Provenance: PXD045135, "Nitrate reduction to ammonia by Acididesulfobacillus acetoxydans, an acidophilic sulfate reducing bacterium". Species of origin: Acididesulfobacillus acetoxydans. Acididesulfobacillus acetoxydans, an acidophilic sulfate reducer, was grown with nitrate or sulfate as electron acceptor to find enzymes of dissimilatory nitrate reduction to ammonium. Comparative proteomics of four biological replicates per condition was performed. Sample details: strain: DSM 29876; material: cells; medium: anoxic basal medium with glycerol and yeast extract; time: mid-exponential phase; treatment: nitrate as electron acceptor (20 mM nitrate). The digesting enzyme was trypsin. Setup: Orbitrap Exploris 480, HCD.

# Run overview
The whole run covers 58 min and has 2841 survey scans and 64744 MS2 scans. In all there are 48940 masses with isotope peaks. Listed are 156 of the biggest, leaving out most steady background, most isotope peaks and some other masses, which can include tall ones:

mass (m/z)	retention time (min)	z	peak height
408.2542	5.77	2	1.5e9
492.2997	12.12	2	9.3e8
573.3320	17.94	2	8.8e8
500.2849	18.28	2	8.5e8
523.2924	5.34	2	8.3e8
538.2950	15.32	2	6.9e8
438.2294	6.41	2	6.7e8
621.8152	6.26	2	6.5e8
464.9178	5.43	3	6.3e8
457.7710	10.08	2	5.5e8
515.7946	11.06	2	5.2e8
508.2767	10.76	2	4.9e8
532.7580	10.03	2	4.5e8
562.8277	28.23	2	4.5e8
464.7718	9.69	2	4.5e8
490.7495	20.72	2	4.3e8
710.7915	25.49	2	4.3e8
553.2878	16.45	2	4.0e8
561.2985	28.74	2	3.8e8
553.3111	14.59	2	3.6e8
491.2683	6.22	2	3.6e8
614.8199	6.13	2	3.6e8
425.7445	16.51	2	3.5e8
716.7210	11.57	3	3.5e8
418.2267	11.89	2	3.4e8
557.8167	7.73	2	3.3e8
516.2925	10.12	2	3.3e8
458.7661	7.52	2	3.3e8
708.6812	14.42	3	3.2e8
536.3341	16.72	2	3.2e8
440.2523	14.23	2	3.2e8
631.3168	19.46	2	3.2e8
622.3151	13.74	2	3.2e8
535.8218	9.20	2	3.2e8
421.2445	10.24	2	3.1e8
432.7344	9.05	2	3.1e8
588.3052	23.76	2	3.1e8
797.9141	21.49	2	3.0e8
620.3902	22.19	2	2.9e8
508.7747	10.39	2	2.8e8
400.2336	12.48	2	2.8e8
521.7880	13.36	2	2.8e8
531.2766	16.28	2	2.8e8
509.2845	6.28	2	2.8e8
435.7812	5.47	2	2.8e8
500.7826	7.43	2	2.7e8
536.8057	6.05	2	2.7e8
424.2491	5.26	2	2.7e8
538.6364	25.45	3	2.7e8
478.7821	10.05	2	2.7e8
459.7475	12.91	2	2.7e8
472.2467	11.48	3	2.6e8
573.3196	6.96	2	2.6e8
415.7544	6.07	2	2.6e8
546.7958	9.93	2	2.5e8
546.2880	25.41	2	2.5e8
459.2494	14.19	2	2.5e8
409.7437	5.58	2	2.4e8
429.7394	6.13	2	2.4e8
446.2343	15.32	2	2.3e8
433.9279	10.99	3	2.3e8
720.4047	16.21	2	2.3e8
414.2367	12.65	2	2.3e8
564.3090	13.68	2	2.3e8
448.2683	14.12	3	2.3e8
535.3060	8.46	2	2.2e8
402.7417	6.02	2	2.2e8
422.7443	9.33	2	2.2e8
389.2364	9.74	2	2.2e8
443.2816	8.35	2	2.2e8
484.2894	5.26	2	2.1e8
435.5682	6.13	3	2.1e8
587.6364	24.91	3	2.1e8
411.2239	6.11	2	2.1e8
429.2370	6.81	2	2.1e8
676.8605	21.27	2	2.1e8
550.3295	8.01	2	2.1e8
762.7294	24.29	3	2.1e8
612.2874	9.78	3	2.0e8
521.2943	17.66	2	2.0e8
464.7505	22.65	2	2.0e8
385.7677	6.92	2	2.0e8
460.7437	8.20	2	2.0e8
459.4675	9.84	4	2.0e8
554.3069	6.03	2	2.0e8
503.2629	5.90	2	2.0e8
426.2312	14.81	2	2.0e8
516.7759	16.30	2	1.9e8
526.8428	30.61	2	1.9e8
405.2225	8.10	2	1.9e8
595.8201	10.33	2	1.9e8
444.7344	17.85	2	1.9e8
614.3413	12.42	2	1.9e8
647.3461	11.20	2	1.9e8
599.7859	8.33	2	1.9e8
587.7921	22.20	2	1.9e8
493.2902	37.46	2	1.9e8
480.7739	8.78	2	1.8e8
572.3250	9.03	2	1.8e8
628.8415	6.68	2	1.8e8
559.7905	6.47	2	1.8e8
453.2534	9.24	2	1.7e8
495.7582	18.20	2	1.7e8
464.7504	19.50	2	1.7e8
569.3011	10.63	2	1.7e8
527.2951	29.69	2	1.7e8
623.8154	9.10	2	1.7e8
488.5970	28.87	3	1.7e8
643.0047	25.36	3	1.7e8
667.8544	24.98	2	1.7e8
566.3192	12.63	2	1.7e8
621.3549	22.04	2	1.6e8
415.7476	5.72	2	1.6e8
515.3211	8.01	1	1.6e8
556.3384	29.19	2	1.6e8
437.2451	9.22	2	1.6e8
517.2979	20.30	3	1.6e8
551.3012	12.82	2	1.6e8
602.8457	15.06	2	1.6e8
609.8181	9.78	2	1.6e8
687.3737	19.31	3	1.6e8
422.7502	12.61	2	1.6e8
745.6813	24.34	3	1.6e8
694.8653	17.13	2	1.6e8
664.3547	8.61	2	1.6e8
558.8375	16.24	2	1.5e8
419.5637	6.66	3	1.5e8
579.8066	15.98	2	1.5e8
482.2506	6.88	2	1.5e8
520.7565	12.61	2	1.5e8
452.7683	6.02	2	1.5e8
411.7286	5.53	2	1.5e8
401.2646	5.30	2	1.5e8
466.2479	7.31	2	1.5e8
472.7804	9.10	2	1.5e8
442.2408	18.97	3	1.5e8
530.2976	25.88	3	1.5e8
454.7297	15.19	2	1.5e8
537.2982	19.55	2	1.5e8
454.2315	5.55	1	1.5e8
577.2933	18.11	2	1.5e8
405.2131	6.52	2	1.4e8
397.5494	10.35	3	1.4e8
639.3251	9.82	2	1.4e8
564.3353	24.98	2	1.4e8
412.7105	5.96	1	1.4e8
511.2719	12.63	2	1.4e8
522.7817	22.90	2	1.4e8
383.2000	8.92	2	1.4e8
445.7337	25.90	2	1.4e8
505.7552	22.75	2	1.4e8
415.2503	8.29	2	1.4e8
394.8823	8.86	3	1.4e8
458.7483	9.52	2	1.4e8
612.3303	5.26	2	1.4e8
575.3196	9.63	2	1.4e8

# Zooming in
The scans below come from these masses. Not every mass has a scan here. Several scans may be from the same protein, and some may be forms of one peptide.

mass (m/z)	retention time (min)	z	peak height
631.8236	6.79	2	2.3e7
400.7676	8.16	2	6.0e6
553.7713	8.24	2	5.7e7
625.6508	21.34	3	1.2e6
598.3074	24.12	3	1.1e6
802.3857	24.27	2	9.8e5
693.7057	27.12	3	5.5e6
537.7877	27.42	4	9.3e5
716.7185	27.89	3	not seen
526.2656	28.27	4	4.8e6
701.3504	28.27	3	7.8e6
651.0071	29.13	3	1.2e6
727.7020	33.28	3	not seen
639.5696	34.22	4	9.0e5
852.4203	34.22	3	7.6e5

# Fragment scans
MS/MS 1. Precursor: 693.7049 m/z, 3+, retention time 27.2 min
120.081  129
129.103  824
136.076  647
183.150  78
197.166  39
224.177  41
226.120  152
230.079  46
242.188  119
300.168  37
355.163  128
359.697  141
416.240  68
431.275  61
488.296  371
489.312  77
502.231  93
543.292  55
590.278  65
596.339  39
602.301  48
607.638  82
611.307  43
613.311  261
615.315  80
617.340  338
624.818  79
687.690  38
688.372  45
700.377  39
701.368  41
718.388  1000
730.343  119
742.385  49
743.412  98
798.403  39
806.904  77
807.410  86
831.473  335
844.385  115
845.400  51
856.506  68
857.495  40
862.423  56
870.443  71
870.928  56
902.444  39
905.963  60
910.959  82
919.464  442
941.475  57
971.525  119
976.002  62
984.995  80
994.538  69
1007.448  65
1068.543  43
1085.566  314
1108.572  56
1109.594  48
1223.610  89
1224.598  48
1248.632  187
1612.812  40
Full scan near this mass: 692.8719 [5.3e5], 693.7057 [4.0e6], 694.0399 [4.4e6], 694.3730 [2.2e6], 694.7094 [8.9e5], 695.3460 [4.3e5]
Interpreted peaks: y4 = 431.28; y5 +G = 488.30; y6 +E = 617.34; y7 +T = 718.39; y7++ = 359.70; y8 +L = 831.47; y8++ = 416.24; y9 +Y = 994.54; y10 +N = 1108.57; y11 +D = 1223.61; y13++ +FI = 742.39; y14 +E = 1612.81; y14++ = 806.90; y15++ +Q = 870.93; y16++ +P = 919.46; y16+++ = 613.31; y17++ +L = 976.00; b2 +KL = 242.19; b5 +PQE = 596.34; b6 +F = 743.41; b7 +I = 856.51; b8 +D = 971.53; b9 +N = 1085.57; b9++ = 543.29; b10 +Y = 1248.63; b10++ = 624.82; y1-H2O = 129.10; y6-H2O++ = 300.17; y7-H2O = 700.38; y7-NH3 = 701.37; y15-NH3++ = 862.42; b2-H2O = 224.18; b9-NH3 = 1068.54; int. PQ = 226.12; int. DN = 230.08; int. PQE = 355.16; int. PQEF = 502.23; int. PQEFI = 615.32; int. PQEFID = 730.34; F immonium = 120.08; Y immonium = 136.08; y14++ M+1 = 807.41
Call: KLPQEFIDNYLTEGGARK (99%)
From: Universal stress protein (DEACI_0468, A0A8S0W6G9)

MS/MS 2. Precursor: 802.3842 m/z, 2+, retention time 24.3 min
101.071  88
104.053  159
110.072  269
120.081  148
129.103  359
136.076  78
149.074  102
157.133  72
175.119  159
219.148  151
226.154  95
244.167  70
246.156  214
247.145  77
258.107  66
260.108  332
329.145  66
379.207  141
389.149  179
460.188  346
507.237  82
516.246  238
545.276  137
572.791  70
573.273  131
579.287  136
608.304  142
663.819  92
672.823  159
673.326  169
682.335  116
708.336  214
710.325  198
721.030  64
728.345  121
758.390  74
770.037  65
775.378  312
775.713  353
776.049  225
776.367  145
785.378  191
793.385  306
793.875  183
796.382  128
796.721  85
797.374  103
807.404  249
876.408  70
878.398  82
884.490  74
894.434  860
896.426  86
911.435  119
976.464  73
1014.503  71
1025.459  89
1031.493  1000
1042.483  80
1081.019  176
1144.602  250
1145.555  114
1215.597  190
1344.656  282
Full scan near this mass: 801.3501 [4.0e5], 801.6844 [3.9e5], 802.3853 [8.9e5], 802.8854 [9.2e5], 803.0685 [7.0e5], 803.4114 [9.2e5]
Interpreted peaks: y1 +R = 175.12; y3 +FG = 379.21; y5 +AE = 579.29; y6 +E = 708.34; y7 +V = 807.40; y8 +S = 894.43; y9 +H = 1031.49; y9++ = 516.25; y10++ +L = 572.79; y11 +A = 1215.60; y11++ = 608.30; y12 +E = 1344.66; y12++ = 672.82; b2 +MQ = 260.11; b3 +E = 389.15; b4 +A = 460.19; b5 +L = 573.27; b6 +H = 710.33; b7 +S = 797.37; b8 +V = 896.43; b9 +E = 1025.46; y8-H2O = 876.41; y9-H2O++ = 507.24; y12-H2O++ = 663.82; y13-NH3++ = 728.35; a5 = 545.28; a6 = 682.34; prec-H2O++ = 793.39; prec-NH3++ = 793.88; int. QE = 258.11; int. QEA = 329.15; Q immonium = 101.07; M immonium = 104.05; H immonium = 110.07; F immonium = 120.08; y12++ M+1 = 673.33
Call: MQEALHSVEAEFGR (99%)
From: L-glutamate gamma-semialdehyde dehydrogenase (DEACI_1914, A0A8S0X513)

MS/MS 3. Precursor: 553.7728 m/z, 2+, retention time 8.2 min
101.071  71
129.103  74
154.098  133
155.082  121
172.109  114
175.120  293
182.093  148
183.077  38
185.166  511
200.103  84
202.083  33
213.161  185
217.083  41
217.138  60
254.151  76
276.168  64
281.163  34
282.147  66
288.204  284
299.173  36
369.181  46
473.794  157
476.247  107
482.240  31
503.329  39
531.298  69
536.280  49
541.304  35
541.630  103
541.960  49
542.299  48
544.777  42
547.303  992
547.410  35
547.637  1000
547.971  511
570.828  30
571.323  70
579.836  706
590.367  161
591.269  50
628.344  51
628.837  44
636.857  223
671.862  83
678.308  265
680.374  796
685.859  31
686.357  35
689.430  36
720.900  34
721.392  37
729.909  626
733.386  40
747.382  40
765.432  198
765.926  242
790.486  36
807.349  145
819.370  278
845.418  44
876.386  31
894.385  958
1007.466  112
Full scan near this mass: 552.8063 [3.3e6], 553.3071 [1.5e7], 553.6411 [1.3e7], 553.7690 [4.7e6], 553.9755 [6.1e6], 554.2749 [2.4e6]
Interpreted peaks: y1 +R = 175.12; y2 +T = 276.17; y4 +AE = 476.25; y5 +D = 591.27; y6 +S = 678.31; y7 +E = 807.35; y8 +S = 894.39; y9 +L = 1007.47; b2 +VL = 213.16; a2 = 185.17
Call: VLSESDAETR (99%)
From: Universal stress protein (DEACI_0468, A0A8S0W6G9)
Likely interfering peptide: QAVSNPDRTVSSIKR/3 at m/z 553.31, with b2 = 200.10; b3 = 299.17; y4 = 503.33; y5 = 590.37; y6 = 689.43; y7 = 790.49

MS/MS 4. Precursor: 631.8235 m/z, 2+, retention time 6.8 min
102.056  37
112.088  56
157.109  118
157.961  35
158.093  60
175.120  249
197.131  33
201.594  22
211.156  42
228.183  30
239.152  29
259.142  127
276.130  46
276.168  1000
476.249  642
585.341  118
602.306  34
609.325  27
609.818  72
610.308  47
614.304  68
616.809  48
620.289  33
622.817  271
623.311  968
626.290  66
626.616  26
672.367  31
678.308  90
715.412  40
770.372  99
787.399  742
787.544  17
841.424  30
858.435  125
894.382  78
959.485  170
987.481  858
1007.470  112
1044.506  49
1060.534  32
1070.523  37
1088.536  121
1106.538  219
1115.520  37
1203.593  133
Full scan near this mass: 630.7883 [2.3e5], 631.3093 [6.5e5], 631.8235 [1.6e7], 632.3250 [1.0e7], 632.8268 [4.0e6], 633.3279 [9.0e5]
Compared with scan 3, the neutral mass is about 156.10 Da heavier. Shared peaks include that scan's y1, y2, y4, y6, y8 and y9.
Interpreted peaks: y1 +R = 175.12; y2 +T = 276.17; y4 +AE = 476.25; y6 +SD = 678.31; y8 +SE = 894.38; y9 +L = 1007.47; y10 +V = 1106.54; b5 = 585.34; b6 +S = 672.37; b7 +D = 787.40; b8 +A = 858.44; b9 +E = 987.48; b10 +T = 1088.54; y1-H2O = 157.11; y1-NH3 = 158.09; y2-NH3 = 259.14; b2-NH3 = 239.15; b7-NH3 = 770.37; b10-H2O = 1070.52; a2 = 228.18; a9 = 959.49; a10 = 1060.53; prec-H2O++ = 622.82; prec-NH3++ = 623.31; E immonium = 102.06; R-NH3 immonium = 112.09
Call: RVLSESDAETR (99%)
From: Universal stress protein (DEACI_0468, A0A8S0W6G9)

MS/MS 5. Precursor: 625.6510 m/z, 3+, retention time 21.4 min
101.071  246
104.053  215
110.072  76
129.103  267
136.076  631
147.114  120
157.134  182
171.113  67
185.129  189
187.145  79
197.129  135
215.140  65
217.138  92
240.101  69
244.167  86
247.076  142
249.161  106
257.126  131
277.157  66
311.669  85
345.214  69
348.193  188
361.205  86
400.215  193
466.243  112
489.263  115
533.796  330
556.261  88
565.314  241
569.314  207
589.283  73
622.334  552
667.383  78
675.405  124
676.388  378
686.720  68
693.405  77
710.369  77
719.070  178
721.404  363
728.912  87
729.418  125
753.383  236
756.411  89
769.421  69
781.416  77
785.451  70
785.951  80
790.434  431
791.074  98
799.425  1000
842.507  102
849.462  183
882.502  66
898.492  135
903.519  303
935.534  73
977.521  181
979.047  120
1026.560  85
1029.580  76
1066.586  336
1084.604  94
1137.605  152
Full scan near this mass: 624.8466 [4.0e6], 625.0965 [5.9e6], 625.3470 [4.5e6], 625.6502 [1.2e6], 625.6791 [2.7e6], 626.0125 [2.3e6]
Interpreted peaks: y1 +K = 147.11; y6 = 769.42; y7 +I = 882.50; y9 +TT = 1084.60; y12++ +PGL = 676.39; b2 +MD = 247.08; y1-H2O = 129.10; y9-H2O = 1066.59; y9-H2O++ = 533.80; y12-H2O++ = 667.38; M immonium = 104.05; H immonium = 110.07; Y immonium = 136.08
Call: MDYNPGLTTIDEKIHK (90%)
From: MTH1187/YkoF-like (DEACI_2436, A0A8S0W3K0)
Likely interfering peptide: HGASLVGVQQVPLEDTPK/3 at m/z 625.67, with y2 = 244.17; y3 = 345.21; b5 = 466.24; b6 = 565.31; y5 = 589.28; b7 = 622.33; b8 = 721.40; y7 = 799.43; b9 = 849.46; y8 = 898.49; b10 = 977.52

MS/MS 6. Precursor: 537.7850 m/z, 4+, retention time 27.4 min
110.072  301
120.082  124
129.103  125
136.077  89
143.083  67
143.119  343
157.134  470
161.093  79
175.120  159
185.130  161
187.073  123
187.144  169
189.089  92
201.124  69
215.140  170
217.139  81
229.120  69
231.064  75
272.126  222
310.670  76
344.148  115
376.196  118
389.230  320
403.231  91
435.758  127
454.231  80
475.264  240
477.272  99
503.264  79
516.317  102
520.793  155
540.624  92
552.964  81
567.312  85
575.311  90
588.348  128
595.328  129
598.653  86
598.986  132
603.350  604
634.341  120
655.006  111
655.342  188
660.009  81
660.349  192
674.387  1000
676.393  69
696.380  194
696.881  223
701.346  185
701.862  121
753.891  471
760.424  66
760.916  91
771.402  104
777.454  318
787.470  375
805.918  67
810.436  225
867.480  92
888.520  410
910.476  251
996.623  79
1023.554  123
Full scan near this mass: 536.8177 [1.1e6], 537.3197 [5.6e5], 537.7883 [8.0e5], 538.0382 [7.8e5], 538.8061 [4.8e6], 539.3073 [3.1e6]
Interpreted peaks: y1 +R = 175.12; y5++ = 310.67; y10++ = 575.31; y13++ +GGK = 696.38; y14++ +D = 753.89; y15++ +I = 810.44; y15+++ = 540.62; y18+++ +DDL = 655.01; b2 +AI = 185.13; a2 = 157.13; y18+++ M+1 = 655.34; y13++ M+1 = 696.88
Call: AIDDLIDGGKLTVTDMGTRR via the M+1 peak (90%)
From: Uncharacterized protein (DEACI_1894, A0A8S0X505)

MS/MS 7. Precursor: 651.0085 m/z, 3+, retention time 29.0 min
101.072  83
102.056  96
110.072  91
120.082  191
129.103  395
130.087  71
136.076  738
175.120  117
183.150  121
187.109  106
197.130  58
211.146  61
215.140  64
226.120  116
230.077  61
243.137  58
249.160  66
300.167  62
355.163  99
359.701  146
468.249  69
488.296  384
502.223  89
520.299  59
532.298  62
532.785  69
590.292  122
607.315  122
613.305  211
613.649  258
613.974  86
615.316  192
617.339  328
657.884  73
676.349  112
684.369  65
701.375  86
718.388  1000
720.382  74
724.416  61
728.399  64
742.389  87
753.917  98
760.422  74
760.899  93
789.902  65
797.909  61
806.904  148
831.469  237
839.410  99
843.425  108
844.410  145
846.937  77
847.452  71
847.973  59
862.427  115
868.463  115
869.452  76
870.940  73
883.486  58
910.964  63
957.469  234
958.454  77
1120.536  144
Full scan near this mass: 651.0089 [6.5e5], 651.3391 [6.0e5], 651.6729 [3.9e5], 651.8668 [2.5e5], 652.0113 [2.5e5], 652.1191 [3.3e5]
Against scan 1, this peptide measures about 128.09 Da lighter. The peaks in common include that scan's y5, y6, y7, y7++, y8, y13++, y14++ and y15++. Shifted by that mass: scan 1's b5 to 468.25 (b4 here), b6 to 615.32 (b5 here), b8 to 843.43 (b7 here), b9 to 957.47 (b8 here), b10 to 1120.54 (b9 here).
Interpreted peaks: y5 = 488.30; y6 +E = 617.34; y7 +T = 718.39; y7++ = 359.70; y8 +L = 831.47; y13++ = 742.39; y14++ +E = 806.90; y15++ +Q = 870.94; b2 +LP = 211.15; b4 +QE = 468.25; b5 +F = 615.32; b6 +I = 728.40; b7 +D = 843.43; b8 +N = 957.47; b9 +Y = 1120.54; y1-H2O = 129.10; y1-NH3 = 130.09; y6-H2O++ = 300.17; y14-H2O++ = 797.91; y15-NH3++ = 862.43; a2 = 183.15; int. LT-H2O = 197.13; int. LT = 215.14; int. PQ = 226.12; int. DN = 230.08; int. PQE = 355.16; Q immonium = 101.07; E immonium = 102.06; F immonium = 120.08; Y immonium = 136.08
Call: LPQEFIDNYLTEGGARK (98%)
From: Universal stress protein (DEACI_0468, A0A8S0W6G9)

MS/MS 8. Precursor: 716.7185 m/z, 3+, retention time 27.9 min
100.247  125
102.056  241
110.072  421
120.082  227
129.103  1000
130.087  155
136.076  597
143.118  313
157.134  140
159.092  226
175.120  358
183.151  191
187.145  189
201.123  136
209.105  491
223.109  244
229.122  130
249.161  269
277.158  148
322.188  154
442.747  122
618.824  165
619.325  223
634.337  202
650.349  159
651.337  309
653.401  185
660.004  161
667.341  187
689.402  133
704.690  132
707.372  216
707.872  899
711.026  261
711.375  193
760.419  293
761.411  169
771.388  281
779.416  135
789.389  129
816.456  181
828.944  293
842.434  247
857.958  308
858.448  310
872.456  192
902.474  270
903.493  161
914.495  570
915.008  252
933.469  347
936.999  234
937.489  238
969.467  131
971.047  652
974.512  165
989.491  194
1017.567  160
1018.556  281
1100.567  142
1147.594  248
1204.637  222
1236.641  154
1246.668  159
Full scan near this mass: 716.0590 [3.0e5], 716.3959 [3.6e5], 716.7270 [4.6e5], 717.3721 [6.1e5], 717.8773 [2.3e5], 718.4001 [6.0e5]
Interpreted peaks: y1 +R = 175.12; y5 = 634.34; y6 +H = 771.39; y7 +A = 842.43; y11 = 1236.64; y11++ = 618.82; y14++ +GLI = 760.42; y15++ +H = 828.94; y16++ +F = 902.47; y18++ +SS = 989.49; y8-H2O = 937.49; y17-H2O++ = 937.00; a2 = 143.12; prec-NH3+++ = 711.03; int. LAH = 322.19; H immonium = 110.07; F immonium = 120.08; y11++ M+1 = 619.33
Call: GLSSFHGLIHGSLAHTMLNR (90%)
From: Universal stress protein (DEACI_0468, A0A8S0W6G9)

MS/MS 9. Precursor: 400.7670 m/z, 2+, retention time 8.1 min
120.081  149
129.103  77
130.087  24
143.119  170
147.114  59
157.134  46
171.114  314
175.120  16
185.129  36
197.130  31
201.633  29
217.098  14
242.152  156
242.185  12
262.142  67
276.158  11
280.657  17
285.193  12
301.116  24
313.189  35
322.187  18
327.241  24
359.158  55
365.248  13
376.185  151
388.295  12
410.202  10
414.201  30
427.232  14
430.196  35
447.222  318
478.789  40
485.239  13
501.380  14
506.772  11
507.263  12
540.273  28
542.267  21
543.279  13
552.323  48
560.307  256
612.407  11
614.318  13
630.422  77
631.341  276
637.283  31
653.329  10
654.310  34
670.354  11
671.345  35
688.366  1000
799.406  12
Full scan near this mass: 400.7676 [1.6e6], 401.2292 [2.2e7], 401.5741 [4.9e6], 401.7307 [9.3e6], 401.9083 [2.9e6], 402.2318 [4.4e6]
Interpreted peaks: y1 +K = 147.11; y3 +LK = 388.30; y4 +I = 501.38; y5 +E = 630.42; y6++ +V = 365.25; b2 +AV = 171.11; y1-H2O = 129.10; y1-NH3 = 130.09; y5-H2O = 612.41; a2 = 143.12
Call: AVEILKK (99%)
From: NTF2-like domain protein (DEACI_1156, A0A8S0WF13)
Likely interfering peptide: LGALANDK/2 at m/z 401.23, with b3 = 242.15; y2 = 262.14; y3 = 376.19; y4 = 447.22; y5 = 560.31; y6 = 631.34; y7 = 688.37

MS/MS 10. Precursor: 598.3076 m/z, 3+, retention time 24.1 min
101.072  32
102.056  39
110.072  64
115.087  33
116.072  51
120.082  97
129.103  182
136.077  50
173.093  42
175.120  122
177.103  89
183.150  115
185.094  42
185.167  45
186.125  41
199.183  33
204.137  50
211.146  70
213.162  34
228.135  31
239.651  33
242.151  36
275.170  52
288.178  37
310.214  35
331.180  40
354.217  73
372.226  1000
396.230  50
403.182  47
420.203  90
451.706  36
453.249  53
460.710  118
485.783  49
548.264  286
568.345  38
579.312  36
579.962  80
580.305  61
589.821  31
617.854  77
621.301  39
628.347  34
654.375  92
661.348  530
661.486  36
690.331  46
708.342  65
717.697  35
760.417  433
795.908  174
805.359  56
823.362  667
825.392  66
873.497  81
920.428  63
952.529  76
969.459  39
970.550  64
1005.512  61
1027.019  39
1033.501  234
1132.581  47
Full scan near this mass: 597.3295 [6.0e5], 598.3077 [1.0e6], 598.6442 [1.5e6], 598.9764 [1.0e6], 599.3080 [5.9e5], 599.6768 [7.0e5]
Interpreted peaks: y1 +R = 175.12; y3 +NM = 420.20; y4 +Q = 548.26; y5 +L = 661.35; y5++ = 331.18; y6 +V = 760.42; y7 +L = 873.50; y8 +P = 970.55; y8++ = 485.78; b5 = 621.30; b6 +S = 708.34; b7 +D = 823.36; b8 +P = 920.43; b8++ = 460.71; b9 +L = 1033.50; b10 +V = 1132.58; y3-NH3 = 403.18; b6-H2O = 690.33; b7-H2O = 805.36; b8-H2O++ = 451.71; a9 = 1005.51; int. PL-CO = 183.15; int. LV-CO = 185.17; int. PL = 211.15; int. LV = 213.16; int. LQ = 242.15; int. PLV = 310.21; Q immonium = 101.07; E immonium = 102.06; F immonium = 120.08
Call: RFESTSDPLVLQNMR (99%)
From: NTF2-like domain protein (DEACI_1156, A0A8S0WF13)

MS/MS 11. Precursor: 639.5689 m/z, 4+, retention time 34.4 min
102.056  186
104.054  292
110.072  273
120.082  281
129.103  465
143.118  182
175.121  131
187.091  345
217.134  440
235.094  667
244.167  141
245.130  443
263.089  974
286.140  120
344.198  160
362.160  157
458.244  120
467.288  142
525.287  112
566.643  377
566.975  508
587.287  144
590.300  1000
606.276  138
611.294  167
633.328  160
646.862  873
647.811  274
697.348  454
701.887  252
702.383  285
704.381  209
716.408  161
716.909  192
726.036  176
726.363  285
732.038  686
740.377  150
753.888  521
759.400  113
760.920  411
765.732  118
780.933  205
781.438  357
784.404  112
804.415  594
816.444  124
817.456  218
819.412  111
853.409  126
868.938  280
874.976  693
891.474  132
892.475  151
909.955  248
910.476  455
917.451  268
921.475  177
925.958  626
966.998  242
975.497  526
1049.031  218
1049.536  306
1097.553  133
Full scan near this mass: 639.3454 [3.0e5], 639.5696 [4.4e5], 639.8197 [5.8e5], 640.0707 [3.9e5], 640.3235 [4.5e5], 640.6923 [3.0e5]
Interpreted peaks: y9++ = 590.30; y10++ +D = 647.81; y11++ +V = 697.35; y12++ +L = 753.89; y13++ +T = 804.42; y14++ +E = 868.94; y15++ +N = 925.96; y16++ +V = 975.50; y17++ +F = 1049.03; y18++ +P = 1097.55; y18+++ = 732.04; b2 +MM = 263.09; b3 +V = 362.16; b5 +PF = 606.28; y1-H2O = 129.10; y15-NH3++ = 917.45; a2 = 235.09; int. PF-CO = 217.13; int. PF = 245.13; int. VPF = 344.20; int. PFVN = 458.24; int. PFVNE = 587.29; E immonium = 102.06; M immonium = 104.05; F immonium = 120.08; y17++ M+1 = 1049.54
Call: MMVPFVNETLVDFRQESNRDK (99%)
From: L-glutamate gamma-semialdehyde dehydrogenase (DEACI_1914, A0A8S0X513)

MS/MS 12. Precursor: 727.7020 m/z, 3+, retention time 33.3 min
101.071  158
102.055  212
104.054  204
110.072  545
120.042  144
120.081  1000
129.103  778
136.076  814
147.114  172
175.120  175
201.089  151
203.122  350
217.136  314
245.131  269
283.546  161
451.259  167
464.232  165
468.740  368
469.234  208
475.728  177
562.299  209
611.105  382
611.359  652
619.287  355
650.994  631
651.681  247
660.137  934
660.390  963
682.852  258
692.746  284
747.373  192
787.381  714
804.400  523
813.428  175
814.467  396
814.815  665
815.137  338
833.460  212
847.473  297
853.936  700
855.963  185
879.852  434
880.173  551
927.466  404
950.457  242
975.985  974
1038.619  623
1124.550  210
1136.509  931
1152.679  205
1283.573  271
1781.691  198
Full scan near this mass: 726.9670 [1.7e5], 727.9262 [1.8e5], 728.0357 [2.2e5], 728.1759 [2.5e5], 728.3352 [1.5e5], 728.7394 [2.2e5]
Interpreted peaks: y1 +R = 175.12; y7++ = 468.74; y11++ = 682.85; y12++ +E = 747.37; y13++ +N = 804.40; y14++ +V = 853.94; y15++ +F = 927.47; y16++ +P = 975.99; y16+++ = 650.99; a2 = 203.12; Q immonium = 101.07; E immonium = 102.06; M immonium = 104.05; F immonium = 120.08
Call: MVPFVNETLVDFRQESNR (90%)
From: L-glutamate gamma-semialdehyde dehydrogenase (DEACI_1914, A0A8S0X513)

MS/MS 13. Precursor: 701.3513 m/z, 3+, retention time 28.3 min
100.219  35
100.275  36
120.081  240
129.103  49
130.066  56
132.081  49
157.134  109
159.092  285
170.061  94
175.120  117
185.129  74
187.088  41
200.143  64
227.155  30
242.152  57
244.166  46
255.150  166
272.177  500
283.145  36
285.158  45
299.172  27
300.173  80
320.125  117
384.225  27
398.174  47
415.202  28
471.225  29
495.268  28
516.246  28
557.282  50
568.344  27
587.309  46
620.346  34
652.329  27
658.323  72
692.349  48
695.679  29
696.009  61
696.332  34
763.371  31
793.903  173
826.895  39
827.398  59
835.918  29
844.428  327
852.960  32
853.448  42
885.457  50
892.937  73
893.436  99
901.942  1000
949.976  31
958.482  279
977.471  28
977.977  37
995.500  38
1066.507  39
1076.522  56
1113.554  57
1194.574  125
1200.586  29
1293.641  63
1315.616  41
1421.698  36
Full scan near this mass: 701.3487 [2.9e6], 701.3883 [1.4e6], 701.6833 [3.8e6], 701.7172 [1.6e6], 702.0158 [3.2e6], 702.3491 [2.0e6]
Interpreted peaks: y1 +R = 175.12; y8 = 1076.52; y10++ +AR = 652.33; y12++ +WP = 793.90; y13++ +T = 844.43; y14++ +D = 901.94; y15++ +I = 958.48; b2 +WI = 300.17; b3 +D = 415.20; b4 +T = 516.25; y11-NH3++ = 692.35; y13-NH3++ = 835.92; y14-H2O++ = 892.94; y14-NH3++ = 893.44; y15-NH3++ = 949.98; a2 = 272.18; prec-NH3+++ = 695.68; W immonium = 159.09; prec-NH3+++ M+1 = 696.01
Call: WIDTWPARPTEEWMKR (90%)
From: Universal stress protein (DEACI_0468, A0A8S0W6G9)
Likely interfering peptide: LAGGVAVIQVGAATETEMKEK/3 at m/z 701.38, with b2 = 185.13; b3 = 242.15; b4 = 299.17; y9 = 1066.51; y11 = 1194.57; y12 = 1293.64; y13 = 1421.70

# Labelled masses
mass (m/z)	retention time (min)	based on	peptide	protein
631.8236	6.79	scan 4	RVLSESDAETR	Universal stress protein (A0A8S0W6G9)
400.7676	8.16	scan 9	AVEILKK	NTF2-like domain protein (A0A8S0WF13)
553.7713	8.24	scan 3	VLSESDAETR	Universal stress protein (A0A8S0W6G9)
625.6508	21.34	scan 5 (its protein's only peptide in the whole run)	MDYNPGLTTIDEKIHK	MTH1187/YkoF-like (A0A8S0W3K0) (rests on one peptide)
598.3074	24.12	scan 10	RFESTSDPLVLQNMR	NTF2-like domain protein (A0A8S0WF13)
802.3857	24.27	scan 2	MQEALHSVEAEFGR	L-glutamate gamma-semialdehyde dehydrogenase (A0A8S0X513)
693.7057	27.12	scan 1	KLPQEFIDNYLTEGGARK	Universal stress protein (A0A8S0W6G9)
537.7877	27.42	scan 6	AIDDLIDGGKLTVTDMGTRR via the M+1 peak	Uncharacterized protein (A0A8S0X505)
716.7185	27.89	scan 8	GLSSFHGLIHGSLAHTMLNR	Universal stress protein (A0A8S0W6G9)
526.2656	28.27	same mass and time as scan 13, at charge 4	WIDTWPARPTEEWMKR	Universal stress protein (A0A8S0W6G9)
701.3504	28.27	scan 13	WIDTWPARPTEEWMKR	Universal stress protein (A0A8S0W6G9)
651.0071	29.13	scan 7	LPQEFIDNYLTEGGARK	Universal stress protein (A0A8S0W6G9)
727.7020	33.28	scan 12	MVPFVNETLVDFRQESNR	L-glutamate gamma-semialdehyde dehydrogenase (A0A8S0X513)
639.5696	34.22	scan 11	MMVPFVNETLVDFRQESNRDK	L-glutamate gamma-semialdehyde dehydrogenase (A0A8S0X513)
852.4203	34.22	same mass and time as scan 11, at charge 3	MMVPFVNETLVDFRQESNRDK	L-glutamate gamma-semialdehyde dehydrogenase (A0A8S0X513)

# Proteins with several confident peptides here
- Scans 1, 3, 4, 7, 8 and 13: 6 peptides of Universal stress protein (DEACI_0468, A0A8S0W6G9). These scans cover residues 78-103, 166-185 and 195-212 of its 216 residues.
- Scans 2, 11 and 12: 3 peptides of L-glutamate gamma-semialdehyde dehydrogenase (DEACI_1914, A0A8S0X513). These scans cover residues 1-35 of its 514 residues.
- Scans 9 and 10: 2 peptides of NTF2-like domain protein (DEACI_1156, A0A8S0WF13). These scans cover residues 97-111 and 166-172 of its 259 residues.